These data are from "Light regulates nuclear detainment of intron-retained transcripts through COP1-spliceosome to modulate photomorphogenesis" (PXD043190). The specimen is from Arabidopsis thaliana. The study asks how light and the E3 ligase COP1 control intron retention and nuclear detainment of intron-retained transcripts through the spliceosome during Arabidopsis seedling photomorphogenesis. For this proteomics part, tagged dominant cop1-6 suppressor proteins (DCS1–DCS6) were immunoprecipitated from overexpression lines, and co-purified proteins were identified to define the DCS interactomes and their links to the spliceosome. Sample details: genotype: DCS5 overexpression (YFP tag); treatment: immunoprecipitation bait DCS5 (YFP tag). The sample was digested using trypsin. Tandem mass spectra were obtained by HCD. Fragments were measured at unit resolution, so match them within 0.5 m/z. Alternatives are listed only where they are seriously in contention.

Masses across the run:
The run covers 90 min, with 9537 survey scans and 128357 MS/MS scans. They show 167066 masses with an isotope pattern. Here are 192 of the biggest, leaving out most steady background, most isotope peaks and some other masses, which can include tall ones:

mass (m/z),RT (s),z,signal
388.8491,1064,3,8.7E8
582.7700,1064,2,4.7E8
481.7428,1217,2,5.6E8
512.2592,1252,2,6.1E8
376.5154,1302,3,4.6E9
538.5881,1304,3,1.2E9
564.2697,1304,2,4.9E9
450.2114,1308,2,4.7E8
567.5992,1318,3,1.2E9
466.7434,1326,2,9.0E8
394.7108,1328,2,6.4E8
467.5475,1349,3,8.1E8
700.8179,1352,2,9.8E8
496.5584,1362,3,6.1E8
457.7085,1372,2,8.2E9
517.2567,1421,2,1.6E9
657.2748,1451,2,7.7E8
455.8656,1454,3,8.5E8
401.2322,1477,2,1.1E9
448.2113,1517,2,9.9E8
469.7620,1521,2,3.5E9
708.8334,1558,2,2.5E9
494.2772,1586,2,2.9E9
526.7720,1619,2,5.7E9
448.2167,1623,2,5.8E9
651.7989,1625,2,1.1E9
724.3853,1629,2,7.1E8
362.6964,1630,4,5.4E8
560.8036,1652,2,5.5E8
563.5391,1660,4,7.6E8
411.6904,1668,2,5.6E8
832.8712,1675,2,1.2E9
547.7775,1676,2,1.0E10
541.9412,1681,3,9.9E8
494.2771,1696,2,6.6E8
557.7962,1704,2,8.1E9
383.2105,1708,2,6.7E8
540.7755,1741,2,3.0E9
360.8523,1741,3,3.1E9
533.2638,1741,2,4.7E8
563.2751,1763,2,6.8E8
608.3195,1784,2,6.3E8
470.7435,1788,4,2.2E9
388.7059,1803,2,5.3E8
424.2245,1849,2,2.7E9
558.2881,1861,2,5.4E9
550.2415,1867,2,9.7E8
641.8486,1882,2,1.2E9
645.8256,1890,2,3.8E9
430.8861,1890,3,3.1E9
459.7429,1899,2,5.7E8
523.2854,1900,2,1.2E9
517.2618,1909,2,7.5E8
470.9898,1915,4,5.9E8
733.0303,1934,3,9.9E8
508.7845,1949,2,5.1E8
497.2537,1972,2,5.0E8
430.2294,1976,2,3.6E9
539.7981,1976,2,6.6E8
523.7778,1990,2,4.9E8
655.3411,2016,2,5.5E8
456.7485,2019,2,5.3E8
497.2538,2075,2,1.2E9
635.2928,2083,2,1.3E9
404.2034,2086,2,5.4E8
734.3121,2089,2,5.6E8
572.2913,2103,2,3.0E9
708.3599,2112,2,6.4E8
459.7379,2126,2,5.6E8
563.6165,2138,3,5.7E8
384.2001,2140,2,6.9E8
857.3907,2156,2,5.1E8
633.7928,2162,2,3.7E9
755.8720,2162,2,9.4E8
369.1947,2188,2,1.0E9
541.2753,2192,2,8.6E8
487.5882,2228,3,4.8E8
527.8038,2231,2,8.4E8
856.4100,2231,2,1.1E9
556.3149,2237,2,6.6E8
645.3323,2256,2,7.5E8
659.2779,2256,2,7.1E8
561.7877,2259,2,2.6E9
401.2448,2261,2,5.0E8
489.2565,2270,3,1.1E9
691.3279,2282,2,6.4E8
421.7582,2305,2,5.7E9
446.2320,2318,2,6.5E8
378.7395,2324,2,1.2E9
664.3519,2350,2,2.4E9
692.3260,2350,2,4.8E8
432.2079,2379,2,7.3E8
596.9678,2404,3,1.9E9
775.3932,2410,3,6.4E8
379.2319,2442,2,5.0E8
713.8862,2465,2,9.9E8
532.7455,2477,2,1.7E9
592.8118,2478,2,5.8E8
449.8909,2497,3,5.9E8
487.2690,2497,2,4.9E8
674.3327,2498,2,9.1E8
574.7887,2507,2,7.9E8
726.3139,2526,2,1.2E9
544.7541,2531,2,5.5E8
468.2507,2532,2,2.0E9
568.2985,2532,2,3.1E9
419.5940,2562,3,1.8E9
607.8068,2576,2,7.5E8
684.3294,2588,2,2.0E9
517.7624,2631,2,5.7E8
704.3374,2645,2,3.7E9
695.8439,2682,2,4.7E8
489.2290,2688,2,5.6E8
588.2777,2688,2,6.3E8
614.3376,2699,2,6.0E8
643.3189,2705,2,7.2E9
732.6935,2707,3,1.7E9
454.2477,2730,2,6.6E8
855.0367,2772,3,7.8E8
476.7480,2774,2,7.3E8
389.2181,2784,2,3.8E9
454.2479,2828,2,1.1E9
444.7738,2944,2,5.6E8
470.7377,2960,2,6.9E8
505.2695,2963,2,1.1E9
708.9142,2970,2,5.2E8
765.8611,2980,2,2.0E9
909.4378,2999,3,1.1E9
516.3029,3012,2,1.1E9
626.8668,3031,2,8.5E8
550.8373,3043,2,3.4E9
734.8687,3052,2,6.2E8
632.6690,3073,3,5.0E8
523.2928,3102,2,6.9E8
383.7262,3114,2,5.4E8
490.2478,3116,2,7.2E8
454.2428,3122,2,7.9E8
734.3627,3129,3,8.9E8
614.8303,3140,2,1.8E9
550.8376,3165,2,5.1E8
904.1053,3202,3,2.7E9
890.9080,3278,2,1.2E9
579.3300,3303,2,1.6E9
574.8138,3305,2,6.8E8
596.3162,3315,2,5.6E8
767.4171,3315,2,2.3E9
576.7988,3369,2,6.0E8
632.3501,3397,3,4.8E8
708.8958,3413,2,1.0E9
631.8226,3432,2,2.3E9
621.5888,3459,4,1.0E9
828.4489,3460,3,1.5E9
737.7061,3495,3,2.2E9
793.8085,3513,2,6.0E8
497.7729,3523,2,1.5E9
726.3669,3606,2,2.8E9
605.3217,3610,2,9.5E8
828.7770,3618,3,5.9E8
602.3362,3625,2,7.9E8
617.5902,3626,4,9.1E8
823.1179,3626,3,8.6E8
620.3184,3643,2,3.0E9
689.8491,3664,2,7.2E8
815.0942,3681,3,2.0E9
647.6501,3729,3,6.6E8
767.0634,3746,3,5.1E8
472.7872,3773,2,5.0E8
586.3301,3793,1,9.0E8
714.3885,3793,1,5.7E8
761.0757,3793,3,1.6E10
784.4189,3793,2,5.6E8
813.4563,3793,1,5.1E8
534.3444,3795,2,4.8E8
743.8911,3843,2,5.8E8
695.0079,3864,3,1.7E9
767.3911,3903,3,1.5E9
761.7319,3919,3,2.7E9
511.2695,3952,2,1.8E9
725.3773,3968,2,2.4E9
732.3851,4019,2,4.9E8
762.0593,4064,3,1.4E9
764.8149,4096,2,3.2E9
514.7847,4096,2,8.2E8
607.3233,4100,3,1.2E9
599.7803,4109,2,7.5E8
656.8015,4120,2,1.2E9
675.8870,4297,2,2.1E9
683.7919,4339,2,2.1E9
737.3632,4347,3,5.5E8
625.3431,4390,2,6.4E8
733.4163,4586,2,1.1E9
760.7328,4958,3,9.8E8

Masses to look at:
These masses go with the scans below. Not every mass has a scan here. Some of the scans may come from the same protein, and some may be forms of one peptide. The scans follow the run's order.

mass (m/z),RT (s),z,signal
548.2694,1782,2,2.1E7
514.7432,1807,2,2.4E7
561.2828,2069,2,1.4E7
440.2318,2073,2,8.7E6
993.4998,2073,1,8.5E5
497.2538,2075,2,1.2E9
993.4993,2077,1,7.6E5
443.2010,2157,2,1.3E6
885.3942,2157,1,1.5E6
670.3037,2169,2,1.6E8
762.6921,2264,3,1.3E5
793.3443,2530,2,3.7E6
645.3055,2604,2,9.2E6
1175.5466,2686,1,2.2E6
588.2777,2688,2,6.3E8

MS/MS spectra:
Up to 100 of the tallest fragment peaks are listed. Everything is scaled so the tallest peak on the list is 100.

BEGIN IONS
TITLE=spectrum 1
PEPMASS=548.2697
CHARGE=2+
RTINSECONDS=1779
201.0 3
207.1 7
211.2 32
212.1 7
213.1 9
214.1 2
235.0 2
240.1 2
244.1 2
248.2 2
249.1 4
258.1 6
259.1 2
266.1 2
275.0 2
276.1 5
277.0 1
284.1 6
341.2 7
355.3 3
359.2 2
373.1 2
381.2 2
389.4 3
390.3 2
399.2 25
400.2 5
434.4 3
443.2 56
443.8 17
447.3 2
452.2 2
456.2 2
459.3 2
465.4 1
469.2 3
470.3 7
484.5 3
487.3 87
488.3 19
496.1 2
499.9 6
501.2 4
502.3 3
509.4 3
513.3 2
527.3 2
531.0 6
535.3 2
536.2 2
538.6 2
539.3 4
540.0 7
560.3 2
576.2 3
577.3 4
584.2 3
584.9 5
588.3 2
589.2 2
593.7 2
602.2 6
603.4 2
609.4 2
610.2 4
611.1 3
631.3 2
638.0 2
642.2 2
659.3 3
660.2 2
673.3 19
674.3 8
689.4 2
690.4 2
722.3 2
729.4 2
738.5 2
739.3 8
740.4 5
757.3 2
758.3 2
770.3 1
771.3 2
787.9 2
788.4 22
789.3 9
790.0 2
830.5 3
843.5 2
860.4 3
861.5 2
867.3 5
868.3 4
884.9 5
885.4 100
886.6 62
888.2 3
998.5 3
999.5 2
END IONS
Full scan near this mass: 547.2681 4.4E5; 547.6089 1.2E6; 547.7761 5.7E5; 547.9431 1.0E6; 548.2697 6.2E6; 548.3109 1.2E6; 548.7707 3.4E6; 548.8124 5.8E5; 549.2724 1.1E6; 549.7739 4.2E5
Best candidate: PLPDADPNEK (confidence 99%)
Protein: Pre-mRNA-splicing factor SLU7-B (SMP2, O23174)
What each peak is: 276.1 y2 | 487.3 y4 | 602.2 y5 | 673.3 y6 | 788.4 y7 | 885.4 y8 | 443.2 y8²⁺ | 998.5 y9 | 211.2 b2 | 258.1 y2-H2O | 470.3 y4-NH3 | 584.2 y5-H2O | 867.3 y8-H2O | 488.3 y4 13C | 603.4 y5 13C | 674.3 y6 13C | 789.3 y7 13C | 886.6 y8 13C | 999.5 y9 13C

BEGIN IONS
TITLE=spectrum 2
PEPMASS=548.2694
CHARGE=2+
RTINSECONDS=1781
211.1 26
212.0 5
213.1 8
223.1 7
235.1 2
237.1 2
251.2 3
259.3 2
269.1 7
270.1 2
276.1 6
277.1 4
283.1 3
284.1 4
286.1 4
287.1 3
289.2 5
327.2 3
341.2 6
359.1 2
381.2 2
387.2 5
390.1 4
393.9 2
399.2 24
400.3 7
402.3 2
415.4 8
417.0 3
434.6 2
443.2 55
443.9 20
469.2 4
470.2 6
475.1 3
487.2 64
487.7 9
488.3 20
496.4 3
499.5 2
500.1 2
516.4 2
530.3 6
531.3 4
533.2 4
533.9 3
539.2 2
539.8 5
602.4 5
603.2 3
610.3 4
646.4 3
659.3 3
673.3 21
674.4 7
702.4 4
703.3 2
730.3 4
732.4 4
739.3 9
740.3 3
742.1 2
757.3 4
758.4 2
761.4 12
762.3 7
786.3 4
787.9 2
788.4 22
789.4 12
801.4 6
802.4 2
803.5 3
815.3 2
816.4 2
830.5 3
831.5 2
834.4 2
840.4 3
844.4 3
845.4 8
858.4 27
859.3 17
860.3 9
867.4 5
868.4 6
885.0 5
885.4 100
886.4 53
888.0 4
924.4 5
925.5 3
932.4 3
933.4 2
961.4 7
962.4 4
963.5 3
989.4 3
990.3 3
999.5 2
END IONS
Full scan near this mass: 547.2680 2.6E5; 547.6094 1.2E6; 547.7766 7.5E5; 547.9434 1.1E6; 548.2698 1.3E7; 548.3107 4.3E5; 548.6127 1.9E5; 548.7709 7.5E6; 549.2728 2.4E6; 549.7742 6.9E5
The same precursor as scan 1 and at about the same time. Shared peaks include that scan's b2, y2, y4, y5, y6, y7, y8 and y8²⁺.
Best candidate: PLPDADPNEK (confidence 99%)
Protein: Pre-mRNA-splicing factor SLU7-B (SMP2, O23174)
What each peak is: 276.1 y2 | 487.2 y4 | 602.4 y5 | 673.3 y6 | 788.4 y7 | 885.4 y8 | 443.2 y8²⁺ | 211.1 b2 | 469.2 y4-H2O | 470.2 y4-NH3 | 867.4 y8-H2O | 868.4 y8-NH3 | 932.4 b9-NH3 | 674.4 y6 13C | 789.4 y7 13C | 886.4 y8 13C | 933.4 b9-NH3 13C

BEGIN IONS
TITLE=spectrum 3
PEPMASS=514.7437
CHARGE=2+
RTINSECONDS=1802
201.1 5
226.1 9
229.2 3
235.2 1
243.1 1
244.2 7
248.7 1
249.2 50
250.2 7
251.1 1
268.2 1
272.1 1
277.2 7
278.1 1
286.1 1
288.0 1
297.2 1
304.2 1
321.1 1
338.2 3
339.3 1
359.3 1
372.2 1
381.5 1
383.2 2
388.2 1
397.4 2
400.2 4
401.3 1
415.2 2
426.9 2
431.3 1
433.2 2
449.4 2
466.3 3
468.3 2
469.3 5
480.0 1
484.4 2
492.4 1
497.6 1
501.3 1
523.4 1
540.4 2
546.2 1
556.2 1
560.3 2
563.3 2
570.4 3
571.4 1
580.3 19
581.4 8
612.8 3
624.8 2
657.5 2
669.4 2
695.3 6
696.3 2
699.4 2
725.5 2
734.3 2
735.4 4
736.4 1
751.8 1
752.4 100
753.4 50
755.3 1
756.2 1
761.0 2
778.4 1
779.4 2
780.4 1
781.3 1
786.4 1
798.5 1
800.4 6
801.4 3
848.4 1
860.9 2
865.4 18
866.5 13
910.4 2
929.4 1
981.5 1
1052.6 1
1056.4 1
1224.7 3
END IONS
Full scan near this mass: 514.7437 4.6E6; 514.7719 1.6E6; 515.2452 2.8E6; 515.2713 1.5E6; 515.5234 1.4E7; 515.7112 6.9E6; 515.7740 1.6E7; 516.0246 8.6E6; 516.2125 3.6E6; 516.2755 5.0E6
Best candidate: YLGDNQYR (confidence 99%)
Protein: Pre-mRNA-splicing factor SLU7-B (SMP2, O23174) (or a close relative)
What each peak is: 338.2 y2 | 466.3 y3 | 580.3 y4 | 695.3 y5 | 752.4 y6 | 865.4 y7 | 277.2 b2 | 735.4 y6-NH3 | 249.2 a2 | 581.4 y4 13C | 696.3 y5 13C | 736.4 y6-NH3 13C | 753.4 y6 13C

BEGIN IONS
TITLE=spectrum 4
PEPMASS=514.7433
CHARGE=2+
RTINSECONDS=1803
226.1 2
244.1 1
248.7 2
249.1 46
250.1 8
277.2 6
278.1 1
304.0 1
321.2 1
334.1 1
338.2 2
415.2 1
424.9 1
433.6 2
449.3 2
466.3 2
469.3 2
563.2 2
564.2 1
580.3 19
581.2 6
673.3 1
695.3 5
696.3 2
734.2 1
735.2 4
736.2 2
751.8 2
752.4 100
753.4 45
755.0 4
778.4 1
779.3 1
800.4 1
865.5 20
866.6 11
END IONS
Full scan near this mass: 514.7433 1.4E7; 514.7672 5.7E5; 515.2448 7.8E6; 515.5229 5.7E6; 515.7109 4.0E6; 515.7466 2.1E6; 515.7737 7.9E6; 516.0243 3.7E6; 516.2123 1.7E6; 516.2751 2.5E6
Same precursor as scan 3 and at about the same time. Shared peaks include scan 3's b2, y4, y5, y6 and y7.
Best candidate: YLGDNQYR (confidence 99%)
Protein: Pre-mRNA-splicing factor SLU7-B (SMP2, O23174) (or a close relative)
What each peak is: 580.3 y4 | 695.3 y5 | 752.4 y6 | 865.5 y7 | 277.2 b2 | 735.2 y6-NH3 | 249.1 a2 | 581.2 y4 13C | 696.3 y5 13C | 736.2 y6-NH3 13C | 753.4 y6 13C | 866.6 y7 13C

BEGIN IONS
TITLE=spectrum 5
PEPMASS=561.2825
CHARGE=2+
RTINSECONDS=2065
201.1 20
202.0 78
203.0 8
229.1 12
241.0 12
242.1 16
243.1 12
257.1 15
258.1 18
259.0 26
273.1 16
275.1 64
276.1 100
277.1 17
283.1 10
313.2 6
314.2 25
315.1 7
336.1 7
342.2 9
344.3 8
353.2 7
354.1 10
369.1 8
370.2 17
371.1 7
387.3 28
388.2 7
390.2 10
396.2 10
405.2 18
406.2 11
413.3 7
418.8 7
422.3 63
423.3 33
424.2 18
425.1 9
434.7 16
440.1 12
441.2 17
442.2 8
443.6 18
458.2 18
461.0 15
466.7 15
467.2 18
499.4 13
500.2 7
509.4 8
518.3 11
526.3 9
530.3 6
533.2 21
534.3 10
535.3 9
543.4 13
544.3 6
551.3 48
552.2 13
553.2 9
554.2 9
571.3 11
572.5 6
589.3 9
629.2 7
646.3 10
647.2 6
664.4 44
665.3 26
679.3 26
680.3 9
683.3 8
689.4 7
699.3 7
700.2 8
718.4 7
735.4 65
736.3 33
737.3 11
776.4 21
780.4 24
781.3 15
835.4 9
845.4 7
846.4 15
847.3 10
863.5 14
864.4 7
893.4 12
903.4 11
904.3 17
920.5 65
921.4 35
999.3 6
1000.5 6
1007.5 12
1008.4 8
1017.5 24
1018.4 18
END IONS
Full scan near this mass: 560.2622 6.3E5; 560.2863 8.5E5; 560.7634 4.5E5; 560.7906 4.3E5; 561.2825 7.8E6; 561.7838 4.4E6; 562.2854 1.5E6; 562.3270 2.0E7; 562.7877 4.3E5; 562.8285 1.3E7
Best candidate: NSGQALEFKQ (confidence 75%) or NSGQAIEFKQ (confidence 20%)
The I/L forms fit the peaks equally well.
Protein: Pre-mRNA-splicing factor SLU7-B (SMP2, O23174) (or a close relative)
What each peak is, assuming the first: 275.1 y2 | 422.3 y3 | 551.3 y4 | 664.4 y5 | 735.4 y6 | 863.5 y7 | 920.5 y8 | 1007.5 y9 | 202.0 b2 | 259.0 b3 | 387.3 b4 | 458.2 b5 | 571.3 b6 | 700.2 b7 | 405.2 y3-NH3 | 718.4 y6-NH3 | 845.4 y7-H2O | 846.4 y7-NH3 | 241.0 b3-H2O | 242.1 b3-NH3 | 369.1 b4-H2O | 370.2 b4-NH3 | 441.2 b5-NH3 | 683.3 b7-NH3 | 388.2 b4 13C | 736.3 y6 13C | 864.4 y7 13C | 921.4 y8 13C | 1008.4 y9 13C

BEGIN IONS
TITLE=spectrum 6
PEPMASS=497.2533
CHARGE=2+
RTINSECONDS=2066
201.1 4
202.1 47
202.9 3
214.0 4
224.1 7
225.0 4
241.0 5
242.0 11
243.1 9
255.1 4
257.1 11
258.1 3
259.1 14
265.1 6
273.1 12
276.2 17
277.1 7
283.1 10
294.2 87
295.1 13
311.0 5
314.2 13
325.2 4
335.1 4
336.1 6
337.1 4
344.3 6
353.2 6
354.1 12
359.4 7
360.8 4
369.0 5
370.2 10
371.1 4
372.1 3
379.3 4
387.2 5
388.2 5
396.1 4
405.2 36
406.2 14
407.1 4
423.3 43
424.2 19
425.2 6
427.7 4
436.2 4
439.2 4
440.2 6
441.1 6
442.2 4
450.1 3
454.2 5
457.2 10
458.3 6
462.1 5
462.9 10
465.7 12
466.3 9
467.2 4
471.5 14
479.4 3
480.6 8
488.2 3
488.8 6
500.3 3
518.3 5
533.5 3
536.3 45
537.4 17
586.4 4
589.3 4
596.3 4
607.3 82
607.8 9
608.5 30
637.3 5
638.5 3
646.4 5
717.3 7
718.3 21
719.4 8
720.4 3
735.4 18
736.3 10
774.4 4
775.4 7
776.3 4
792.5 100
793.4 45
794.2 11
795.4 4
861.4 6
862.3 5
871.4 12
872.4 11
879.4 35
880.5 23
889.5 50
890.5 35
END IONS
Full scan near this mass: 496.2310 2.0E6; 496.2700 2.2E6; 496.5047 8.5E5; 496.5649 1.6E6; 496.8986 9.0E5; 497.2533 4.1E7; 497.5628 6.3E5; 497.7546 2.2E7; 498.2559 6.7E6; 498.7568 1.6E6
Best candidate: NSGQALEFK (confidence 90%) or NSGQAIEFK (confidence 5%)
The I/L forms fit the peaks equally well.
Protein: Pre-mRNA-splicing factor SLU7-B (SMP2, O23174) (or a close relative)
What each peak is, assuming the first: 294.2 y2 | 423.3 y3 | 536.3 y4 | 607.3 y5 | 735.4 y6 | 792.5 y7 | 879.4 y8 | 202.1 b2 | 259.1 b3 | 387.2 b4 | 276.2 y2-H2O | 405.2 y3-H2O | 518.3 y4-H2O | 589.3 y5-H2O | 718.3 y6-NH3 | 774.4 y7-H2O | 775.4 y7-NH3 | 861.4 y8-H2O | 241.0 b3-H2O | 242.0 b3-NH3 | 370.2 b4-NH3 | 537.4 y4 13C | 719.4 y6-NH3 13C | 736.3 y6 13C | 776.3 y7-NH3 13C | 793.4 y7 13C | 880.5 y8 13C

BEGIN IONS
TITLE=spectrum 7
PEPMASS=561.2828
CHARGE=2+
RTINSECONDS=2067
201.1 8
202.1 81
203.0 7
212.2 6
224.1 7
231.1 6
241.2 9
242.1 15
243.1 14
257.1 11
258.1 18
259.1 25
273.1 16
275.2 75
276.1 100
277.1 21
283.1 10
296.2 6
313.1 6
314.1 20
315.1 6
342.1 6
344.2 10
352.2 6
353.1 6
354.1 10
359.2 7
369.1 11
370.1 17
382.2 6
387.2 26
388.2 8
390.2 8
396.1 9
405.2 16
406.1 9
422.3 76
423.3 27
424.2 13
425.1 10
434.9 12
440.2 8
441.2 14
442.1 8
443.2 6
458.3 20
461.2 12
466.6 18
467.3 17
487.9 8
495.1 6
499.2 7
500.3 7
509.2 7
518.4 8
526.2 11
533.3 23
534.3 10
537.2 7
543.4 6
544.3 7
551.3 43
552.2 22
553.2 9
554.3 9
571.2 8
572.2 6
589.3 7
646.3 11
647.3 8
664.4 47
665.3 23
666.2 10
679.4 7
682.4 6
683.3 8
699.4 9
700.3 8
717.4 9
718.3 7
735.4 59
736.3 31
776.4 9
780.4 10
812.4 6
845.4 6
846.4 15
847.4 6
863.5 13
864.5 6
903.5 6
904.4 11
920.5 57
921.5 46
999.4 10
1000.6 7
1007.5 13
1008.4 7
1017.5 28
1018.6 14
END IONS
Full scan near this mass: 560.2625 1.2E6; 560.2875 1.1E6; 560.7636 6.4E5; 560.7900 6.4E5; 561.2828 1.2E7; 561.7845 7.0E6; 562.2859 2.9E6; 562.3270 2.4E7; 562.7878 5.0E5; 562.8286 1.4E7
Compared with scan 6, the neutral mass is about 128.06 Da heavier. Shared peaks include scan 6's b2, b3 and b4. Moved by the same mass: scan 6's y2 to 422.3 (y3 here), y3 to 551.3 (y4 here), y4 to 664.4 (y5 here), y5 to 735.4 (y6 here), y6 to 863.5 (y7 here).
Best candidate: NSGQALEFKQ (confidence 75%) or NSGQAIEFKQ (confidence 20%)
The I/L forms fit the peaks equally well.
Protein: Pre-mRNA-splicing factor SLU7-B (SMP2, O23174) (or a close relative)
What each peak is, assuming the first: 275.2 y2 | 422.3 y3 | 551.3 y4 | 664.4 y5 | 735.4 y6 | 863.5 y7 | 920.5 y8 | 1007.5 y9 | 202.1 b2 | 259.1 b3 | 387.2 b4 | 458.3 b5 | 571.2 b6 | 700.3 b7 | 257.1 y2-H2O | 533.3 y4-H2O | 646.3 y5-H2O | 845.4 y7-H2O | 846.4 y7-NH3 | 903.5 y8-NH3 | 241.2 b3-H2O | 242.1 b3-NH3 | 370.1 b4-NH3 | 440.2 b5-H2O | 441.2 b5-NH3 | 682.4 b7-H2O | 683.3 b7-NH3 | 231.1 a3 | 388.2 b4 13C | 423.3 y3 13C | 534.3 y4-H2O 13C | 665.3 y5 13C | 736.3 y6 13C | 864.5 y7 13C | 1008.4 y9 13C

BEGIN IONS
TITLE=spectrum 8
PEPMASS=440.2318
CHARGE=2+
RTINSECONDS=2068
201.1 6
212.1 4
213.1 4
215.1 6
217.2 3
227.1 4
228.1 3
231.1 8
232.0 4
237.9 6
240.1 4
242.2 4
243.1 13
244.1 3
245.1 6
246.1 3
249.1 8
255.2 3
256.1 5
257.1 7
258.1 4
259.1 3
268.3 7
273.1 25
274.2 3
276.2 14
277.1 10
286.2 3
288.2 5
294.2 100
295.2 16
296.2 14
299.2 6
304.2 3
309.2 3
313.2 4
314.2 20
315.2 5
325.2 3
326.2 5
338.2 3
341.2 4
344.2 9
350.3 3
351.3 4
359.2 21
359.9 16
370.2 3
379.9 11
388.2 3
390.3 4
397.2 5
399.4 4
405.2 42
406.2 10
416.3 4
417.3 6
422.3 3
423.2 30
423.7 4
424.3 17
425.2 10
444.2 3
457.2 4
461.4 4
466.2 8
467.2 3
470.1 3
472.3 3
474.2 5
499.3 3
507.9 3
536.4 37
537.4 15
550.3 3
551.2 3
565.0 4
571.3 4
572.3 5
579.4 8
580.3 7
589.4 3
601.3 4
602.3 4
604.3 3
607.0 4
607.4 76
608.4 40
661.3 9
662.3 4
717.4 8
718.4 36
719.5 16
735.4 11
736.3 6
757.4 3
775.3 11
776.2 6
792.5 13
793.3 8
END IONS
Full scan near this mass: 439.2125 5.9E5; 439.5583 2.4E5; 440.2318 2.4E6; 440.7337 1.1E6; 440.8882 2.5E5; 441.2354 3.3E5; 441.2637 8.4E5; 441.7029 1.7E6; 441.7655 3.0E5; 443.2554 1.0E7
Relative to scan 6, this peptide measures about 114.04 Da lighter. Shared peaks include that scan's y2, y3, y4, y5, y6 and y7. Shifted by that mass: scan 6's b4 to 273.1 (b3 here).
Best candidate: SGQALEFK (confidence 75%) or SGQAIEFK (confidence 20%)
The I/L forms fit the peaks equally well.
Protein: Pre-mRNA-splicing factor SLU7-B (SMP2, O23174) (or a close relative)
What each peak is, assuming the first: 294.2 y2 | 423.2 y3 | 536.4 y4 | 607.4 y5 | 735.4 y6 | 792.5 y7 | 273.1 b3 | 344.2 b4 | 457.2 b5 | 276.2 y2-H2O | 405.2 y3-H2O | 717.4 y6-H2O | 718.4 y6-NH3 | 255.2 b3-H2O | 326.2 b4-H2O | 245.1 a3 | 537.4 y4 13C | 608.4 y5 13C | 719.5 y6-NH3 13C | 736.3 y6 13C | 793.3 y7 13C

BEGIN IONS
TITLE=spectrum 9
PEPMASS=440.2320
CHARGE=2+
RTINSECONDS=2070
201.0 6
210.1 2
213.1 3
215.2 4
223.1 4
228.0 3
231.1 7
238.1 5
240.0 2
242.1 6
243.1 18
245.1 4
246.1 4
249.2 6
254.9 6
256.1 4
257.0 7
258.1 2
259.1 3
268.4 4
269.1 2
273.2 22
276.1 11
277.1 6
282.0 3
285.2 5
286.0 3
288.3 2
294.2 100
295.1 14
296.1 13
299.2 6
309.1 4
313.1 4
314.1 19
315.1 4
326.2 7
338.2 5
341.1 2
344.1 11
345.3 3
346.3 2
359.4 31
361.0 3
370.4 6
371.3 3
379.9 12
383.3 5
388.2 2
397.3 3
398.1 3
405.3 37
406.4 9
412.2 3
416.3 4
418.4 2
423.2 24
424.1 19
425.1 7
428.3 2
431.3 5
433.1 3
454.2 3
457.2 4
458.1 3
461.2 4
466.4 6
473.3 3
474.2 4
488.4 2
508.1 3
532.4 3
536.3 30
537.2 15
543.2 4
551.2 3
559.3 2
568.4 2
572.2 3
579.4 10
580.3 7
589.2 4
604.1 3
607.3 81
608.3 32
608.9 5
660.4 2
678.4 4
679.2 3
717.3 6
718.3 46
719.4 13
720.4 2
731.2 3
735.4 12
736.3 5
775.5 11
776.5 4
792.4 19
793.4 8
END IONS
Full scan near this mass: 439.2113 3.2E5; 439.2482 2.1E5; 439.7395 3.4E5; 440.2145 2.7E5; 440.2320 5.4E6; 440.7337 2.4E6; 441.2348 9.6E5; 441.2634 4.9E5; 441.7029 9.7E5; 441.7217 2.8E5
Compared with scan 6, this peptide measures about 114.04 Da lighter. Recurring here: scan 6's y2, y3, y4, y5, y6 and y7. Shifted by that mass: scan 6's b4 to 273.2 (b3 here).
Best candidate: SGQALEFK (confidence 75%) or SGQAIEFK (confidence 20%)
The I/L forms fit the peaks equally well.
Protein: Pre-mRNA-splicing factor SLU7-B (SMP2, O23174) (or a close relative)
What each peak is, assuming the first: 294.2 y2 | 423.2 y3 | 536.3 y4 | 607.3 y5 | 735.4 y6 | 792.4 y7 | 273.2 b3 | 344.1 b4 | 457.2 b5 | 276.1 y2-H2O | 717.3 y6-H2O | 718.3 y6-NH3 | 245.1 a3 | 608.3 y5 13C | 719.4 y6-NH3 13C | 736.3 y6 13C | 793.4 y7 13C

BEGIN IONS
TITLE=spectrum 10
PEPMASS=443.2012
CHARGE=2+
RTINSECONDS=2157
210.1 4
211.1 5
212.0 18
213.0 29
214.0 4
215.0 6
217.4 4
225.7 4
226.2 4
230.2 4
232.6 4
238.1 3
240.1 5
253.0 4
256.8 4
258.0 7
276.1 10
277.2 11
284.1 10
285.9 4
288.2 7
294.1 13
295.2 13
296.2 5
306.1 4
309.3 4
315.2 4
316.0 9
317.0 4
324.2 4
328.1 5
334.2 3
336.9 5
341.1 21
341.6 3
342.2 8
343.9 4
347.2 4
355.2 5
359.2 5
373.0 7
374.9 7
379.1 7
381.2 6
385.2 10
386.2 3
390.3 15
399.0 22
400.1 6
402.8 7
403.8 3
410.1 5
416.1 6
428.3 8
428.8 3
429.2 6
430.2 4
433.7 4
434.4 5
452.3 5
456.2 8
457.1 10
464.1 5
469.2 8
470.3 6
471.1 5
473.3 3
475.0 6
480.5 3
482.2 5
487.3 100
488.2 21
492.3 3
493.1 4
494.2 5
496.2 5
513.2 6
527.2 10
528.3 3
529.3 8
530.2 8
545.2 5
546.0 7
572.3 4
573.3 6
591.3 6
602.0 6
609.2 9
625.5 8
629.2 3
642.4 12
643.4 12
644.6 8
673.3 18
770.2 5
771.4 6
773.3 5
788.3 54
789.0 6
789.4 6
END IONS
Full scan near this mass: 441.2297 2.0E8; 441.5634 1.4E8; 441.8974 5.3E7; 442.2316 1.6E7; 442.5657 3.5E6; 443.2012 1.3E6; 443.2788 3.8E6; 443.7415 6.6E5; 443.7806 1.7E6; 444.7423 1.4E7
Compared with scan 2, this peptide measures about 210.14 Da lighter. The peaks in common include scan 2's y2, y4, y6 and y7.
Best candidate: PDADPNEK (confidence 99%)
Protein: Pre-mRNA-splicing factor SLU7-B (SMP2, O23174)
What each peak is: 276.1 y2 | 390.3 y3 | 487.3 y4 | 673.3 y6 | 788.3 y7 | 213.0 b2 | 284.1 b3 | 399.0 b4 | 496.2 b5 | 469.2 y4-H2O | 381.2 b4-H2O | 400.1 b4 13C | 488.2 y4 13C

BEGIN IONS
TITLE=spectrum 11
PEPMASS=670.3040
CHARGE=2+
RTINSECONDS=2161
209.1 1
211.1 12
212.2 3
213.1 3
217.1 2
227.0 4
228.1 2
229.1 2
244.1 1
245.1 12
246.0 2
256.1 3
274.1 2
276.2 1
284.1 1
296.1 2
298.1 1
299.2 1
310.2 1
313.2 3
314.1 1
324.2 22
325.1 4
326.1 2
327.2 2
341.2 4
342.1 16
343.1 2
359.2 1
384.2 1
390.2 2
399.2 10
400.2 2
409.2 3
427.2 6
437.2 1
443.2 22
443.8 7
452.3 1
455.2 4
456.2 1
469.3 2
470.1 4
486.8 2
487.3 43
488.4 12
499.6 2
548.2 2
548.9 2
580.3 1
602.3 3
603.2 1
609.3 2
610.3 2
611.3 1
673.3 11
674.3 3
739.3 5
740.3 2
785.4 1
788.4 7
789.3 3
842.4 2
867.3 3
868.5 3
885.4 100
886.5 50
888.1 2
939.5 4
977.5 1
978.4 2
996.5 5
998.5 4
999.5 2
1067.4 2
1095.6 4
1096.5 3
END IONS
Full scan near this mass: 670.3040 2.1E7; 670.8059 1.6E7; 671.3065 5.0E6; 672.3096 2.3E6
Compared with scan 1, the neutral mass is about 244.07 Da heavier. The peaks in common include scan 1's y4, y5, y6, y7, y8, y8²⁺ and y9. Moved by the same mass: scan 1's b2 to 455.2 (b4 here).
Best candidate: EDPLPDADPNEK (confidence 99%)
Protein: Pre-mRNA-splicing factor SLU7-B (SMP2, O23174)
What each peak is: 390.2 y3 | 487.3 y4 | 602.3 y5 | 673.3 y6 | 788.4 y7 | 885.4 y8 | 443.2 y8²⁺ | 998.5 y9 | 1095.6 y10 | 245.1 b2 | 342.1 b3 | 455.2 b4 | 867.3 y8-H2O | 868.5 y8-NH3 | 227.0 b2-H2O | 324.2 b3-H2O | 217.1 a2 | 427.2 a4 | 456.2 b4 13C | 488.4 y4 13C | 603.2 y5 13C | 674.3 y6 13C | 789.3 y7 13C | 886.5 y8 13C | 999.5 y9 13C | 1096.5 y10 13C

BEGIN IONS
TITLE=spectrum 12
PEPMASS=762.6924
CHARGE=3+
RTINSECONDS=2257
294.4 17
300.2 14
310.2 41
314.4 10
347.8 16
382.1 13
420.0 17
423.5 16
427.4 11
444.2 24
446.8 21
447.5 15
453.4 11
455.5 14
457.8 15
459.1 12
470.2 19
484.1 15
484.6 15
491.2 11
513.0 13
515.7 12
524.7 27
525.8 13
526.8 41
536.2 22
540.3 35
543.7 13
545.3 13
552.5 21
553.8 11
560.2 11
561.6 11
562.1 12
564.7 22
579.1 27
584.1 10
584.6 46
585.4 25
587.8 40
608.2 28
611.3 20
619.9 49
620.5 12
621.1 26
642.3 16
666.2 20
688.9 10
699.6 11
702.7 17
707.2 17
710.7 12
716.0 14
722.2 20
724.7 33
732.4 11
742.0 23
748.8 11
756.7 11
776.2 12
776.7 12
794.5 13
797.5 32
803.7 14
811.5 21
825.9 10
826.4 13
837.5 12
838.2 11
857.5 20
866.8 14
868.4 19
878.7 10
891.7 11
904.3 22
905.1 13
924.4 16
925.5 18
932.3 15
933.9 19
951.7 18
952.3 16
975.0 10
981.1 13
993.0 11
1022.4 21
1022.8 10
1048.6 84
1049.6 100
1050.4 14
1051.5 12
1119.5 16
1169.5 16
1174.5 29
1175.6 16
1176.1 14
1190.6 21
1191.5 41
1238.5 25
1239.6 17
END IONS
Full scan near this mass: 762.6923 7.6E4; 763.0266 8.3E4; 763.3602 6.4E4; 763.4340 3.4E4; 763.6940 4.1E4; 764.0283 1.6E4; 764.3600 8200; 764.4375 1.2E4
Best candidate: DKGHDM(+15.99)HMQAAPSQAELLYK (confidence 65%) or DKGHDMHM(+15.99)QAAPSQAELLYK (confidence 30%)
Localization is not certain.
Protein: Pre-mRNA-splicing factor SLU7-B (SMP2, O23174)
What each peak is, assuming the first: 310.2 y2 | 1048.6 y9 | 1190.6 y11 | 724.7 y19³⁺ | 1238.5 b11 | 619.9 b11²⁺ | 811.5 b15²⁺ | 584.6 b10²⁺ or b16³⁺ | 1239.6 b11 13C

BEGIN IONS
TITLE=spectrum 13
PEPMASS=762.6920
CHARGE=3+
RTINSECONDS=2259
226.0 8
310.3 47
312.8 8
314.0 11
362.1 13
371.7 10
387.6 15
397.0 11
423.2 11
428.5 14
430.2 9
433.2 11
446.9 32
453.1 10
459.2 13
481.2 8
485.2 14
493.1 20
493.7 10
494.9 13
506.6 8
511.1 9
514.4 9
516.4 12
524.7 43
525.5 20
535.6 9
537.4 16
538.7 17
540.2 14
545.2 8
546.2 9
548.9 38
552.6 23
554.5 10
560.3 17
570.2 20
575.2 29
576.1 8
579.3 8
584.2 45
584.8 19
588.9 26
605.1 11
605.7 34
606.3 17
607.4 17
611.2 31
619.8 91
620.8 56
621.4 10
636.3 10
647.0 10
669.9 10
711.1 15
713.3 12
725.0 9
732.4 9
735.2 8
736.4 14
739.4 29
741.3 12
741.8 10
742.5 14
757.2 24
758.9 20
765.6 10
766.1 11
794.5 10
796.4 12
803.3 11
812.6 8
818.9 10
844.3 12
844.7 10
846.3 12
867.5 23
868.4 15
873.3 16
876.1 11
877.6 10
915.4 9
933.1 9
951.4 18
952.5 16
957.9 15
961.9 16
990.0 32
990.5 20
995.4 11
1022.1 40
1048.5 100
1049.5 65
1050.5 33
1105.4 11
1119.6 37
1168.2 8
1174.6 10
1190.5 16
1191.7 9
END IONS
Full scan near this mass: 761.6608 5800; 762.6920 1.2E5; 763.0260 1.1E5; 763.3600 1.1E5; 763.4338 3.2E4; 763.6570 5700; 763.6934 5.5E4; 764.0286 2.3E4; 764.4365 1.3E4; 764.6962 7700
Best candidate: DKGHDMHM(+15.99)QAAPSQAELLYK (confidence 55%) or DKGHDM(+15.99)HMQAAPSQAELLYK (confidence 40%)
Localization is not certain.
Protein: Pre-mRNA-splicing factor SLU7-B (SMP2, O23174)
What each peak is, assuming the first: 310.3 y2 | 423.2 y3 | 736.4 y6 | 1048.5 y9 | 1119.6 y10 | 560.3 y10²⁺ | 1190.5 y11 | 1022.1 y18²⁺ | 548.9 b9²⁺ | 584.2 b10²⁺ | 619.8 b11²⁺ | 876.1 b16²⁺ | 951.4 y8 or b8-NH3 | 1049.5 y9 13C | 1191.7 y11 13C

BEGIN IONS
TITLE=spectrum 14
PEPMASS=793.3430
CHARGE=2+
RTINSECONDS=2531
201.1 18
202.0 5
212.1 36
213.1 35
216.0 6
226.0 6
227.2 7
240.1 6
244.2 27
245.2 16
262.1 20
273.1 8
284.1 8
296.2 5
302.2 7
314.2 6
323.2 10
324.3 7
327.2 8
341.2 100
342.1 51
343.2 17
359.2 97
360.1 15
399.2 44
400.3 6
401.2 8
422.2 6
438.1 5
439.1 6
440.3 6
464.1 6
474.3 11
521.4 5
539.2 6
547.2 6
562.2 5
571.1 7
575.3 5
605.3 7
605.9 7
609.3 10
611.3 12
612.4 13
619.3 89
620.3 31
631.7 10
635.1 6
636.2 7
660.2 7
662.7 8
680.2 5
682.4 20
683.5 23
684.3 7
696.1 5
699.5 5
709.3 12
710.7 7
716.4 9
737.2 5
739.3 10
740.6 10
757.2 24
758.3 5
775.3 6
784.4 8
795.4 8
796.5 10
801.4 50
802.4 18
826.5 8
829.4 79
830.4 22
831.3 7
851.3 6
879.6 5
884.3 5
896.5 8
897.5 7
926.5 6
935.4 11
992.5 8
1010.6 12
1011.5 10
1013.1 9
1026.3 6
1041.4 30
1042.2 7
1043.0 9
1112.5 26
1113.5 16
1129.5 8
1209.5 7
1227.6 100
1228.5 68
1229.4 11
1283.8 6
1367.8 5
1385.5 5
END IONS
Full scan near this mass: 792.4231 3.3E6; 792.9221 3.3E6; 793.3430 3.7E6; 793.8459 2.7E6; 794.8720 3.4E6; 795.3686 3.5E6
Best candidate: SMREDPLPDADPNE (confidence 99%)
Protein: Pre-mRNA-splicing factor SLU7-B (SMP2, O23174)
What each peak is: 262.1 y2 | 359.2 y3 | 474.3 y4 | 660.2 y6 | 757.2 y7 | 1367.8 y12 | 619.3 b5 | 716.4 b6 | 829.4 b7 | 926.5 b8 | 1041.4 b9 | 1112.5 b10 | 1227.6 b11 | 244.2 y2-H2O | 341.2 y3-H2O | 739.3 y7-H2O | 201.1 b2-H2O | 1209.5 b11-H2O | 784.4 prec-H2O²⁺ | 360.1 y3 13C | 620.3 b5 13C | 758.3 y7 13C | 830.4 b7 13C | 1113.5 b10 13C | 1228.5 b11 13C

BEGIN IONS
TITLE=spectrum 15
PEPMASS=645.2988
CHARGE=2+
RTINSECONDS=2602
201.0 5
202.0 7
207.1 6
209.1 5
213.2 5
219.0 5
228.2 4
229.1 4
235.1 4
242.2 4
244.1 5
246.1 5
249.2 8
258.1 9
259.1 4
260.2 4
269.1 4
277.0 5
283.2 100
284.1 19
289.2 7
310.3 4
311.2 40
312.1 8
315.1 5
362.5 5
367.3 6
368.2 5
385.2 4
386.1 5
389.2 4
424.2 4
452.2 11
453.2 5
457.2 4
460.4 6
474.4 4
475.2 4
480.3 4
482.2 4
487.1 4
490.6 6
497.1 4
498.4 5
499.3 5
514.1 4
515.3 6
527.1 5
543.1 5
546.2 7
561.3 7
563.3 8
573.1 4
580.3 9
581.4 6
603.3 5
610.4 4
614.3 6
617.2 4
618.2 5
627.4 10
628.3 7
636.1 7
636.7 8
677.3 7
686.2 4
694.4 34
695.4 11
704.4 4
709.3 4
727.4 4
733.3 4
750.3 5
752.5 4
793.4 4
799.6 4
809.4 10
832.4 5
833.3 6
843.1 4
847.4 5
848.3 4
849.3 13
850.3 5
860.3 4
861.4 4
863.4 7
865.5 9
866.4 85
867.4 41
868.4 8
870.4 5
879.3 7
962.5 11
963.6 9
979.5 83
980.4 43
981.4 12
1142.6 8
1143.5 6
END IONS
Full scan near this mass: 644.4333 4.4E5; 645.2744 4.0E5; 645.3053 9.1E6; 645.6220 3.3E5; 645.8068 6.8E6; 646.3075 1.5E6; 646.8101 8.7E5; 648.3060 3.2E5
Best candidate: FYLGDNQYRN (confidence 99%)
Protein: Pre-mRNA-splicing factor SLU7-B (SMP2, O23174) (or a close relative)
What each peak is: 289.2 y2 | 452.2 y3 | 580.3 y4 | 694.4 y5 | 809.4 y6 | 866.4 y7 | 979.5 y8 | 1142.6 y9 | 311.2 b2 | 424.2 b3 | 677.3 y5-NH3 | 849.3 y7-NH3 | 962.5 y8-NH3 | 283.2 a2 | 695.4 y5 13C | 850.3 y7-NH3 13C | 867.4 y7 13C | 980.4 y8 13C | 1143.5 y9 13C

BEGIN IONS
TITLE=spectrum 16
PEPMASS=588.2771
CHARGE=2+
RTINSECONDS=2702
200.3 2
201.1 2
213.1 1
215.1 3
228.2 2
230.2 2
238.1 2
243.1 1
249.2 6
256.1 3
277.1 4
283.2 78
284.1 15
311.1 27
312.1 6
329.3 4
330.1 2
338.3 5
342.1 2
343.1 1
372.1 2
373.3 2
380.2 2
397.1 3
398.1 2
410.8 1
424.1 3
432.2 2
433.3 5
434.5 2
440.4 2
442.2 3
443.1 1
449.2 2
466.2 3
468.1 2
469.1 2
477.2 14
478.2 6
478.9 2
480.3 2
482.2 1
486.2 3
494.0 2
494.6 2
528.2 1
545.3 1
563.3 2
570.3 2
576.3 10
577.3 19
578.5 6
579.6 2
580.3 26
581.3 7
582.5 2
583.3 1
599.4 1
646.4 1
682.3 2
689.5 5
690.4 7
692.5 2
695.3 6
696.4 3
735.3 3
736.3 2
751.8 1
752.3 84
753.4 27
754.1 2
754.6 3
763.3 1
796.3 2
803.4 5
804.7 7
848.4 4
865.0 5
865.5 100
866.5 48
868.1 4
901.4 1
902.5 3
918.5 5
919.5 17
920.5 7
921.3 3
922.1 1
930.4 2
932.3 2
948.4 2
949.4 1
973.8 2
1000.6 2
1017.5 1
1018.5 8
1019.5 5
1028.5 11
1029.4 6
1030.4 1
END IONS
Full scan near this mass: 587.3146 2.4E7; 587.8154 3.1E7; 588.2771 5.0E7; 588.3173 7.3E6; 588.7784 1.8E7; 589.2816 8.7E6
Relative to scan 15, this peptide measures about 114.04 Da lighter. The peaks in common include scan 15's b2. Shifted by that mass: that scan's y3 to 338.3 (y2 here), y4 to 466.2 (y3 here), y5 to 580.3 (y4 here), y6 to 695.3 (y5 here), y7 to 752.3 (y6 here).
Best candidate: FYLGDNQYR (confidence 99%)
Protein: Pre-mRNA-splicing factor SLU7-B (SMP2, O23174) (or a close relative)
What each peak is: 338.3 y2 | 466.2 y3 | 580.3 y4 | 695.3 y5 | 752.3 y6 | 865.5 y7 | 433.3 y7²⁺ | 1028.5 y8 | 311.1 b2 | 563.3 y4-NH3 | 735.3 y6-NH3 | 848.4 y7-NH3 | 283.2 a2 | 581.3 y4 13C | 696.4 y5 13C | 736.3 y6-NH3 13C | 753.4 y6 13C | 866.5 y7 13C | 1029.4 y8 13C

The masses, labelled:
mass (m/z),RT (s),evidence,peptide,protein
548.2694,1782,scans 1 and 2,PLPDADPNEK,SMP2
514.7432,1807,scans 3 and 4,YLGDNQYR,SMP2 (or a close relative)
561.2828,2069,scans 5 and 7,NSGQALEFKQ (I or L uncertain),SMP2 (or a close relative)
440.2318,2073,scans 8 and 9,SGQALEFK (I or L uncertain),SMP2 (or a close relative)
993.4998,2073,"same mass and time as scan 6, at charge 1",NSGQALEFK,SMP2 (or a close relative)
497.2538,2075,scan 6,NSGQALEFK,SMP2 (or a close relative)
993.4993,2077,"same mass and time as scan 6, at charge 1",NSGQALEFK,SMP2 (or a close relative)
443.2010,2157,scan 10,PDADPNEK,SMP2
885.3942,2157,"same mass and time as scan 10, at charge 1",PDADPNEK,SMP2
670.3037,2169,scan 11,EDPLPDADPNEK,SMP2
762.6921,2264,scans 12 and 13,DKGHDM(+15.99)HMQAAPSQAELLYK (site uncertain),SMP2
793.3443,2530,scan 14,SMREDPLPDADPNE,SMP2
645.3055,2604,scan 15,FYLGDNQYRN,SMP2 (or a close relative)
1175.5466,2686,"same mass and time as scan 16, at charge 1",FYLGDNQYR,SMP2 (or a close relative)
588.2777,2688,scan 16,FYLGDNQYR,SMP2 (or a close relative)

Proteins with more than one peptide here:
- Scans 1, 2, 3, 4, 5, 6, 7, 8, 9, 10, 11, 12, 13, 14, 15 and 16: 11 peptides of Pre-mRNA-splicing factor SLU7-B (SMP2, O23174). These scans cover residues 264-297 and 307-326 of its 536 residues. 6 of the peptides could also come from a close relative.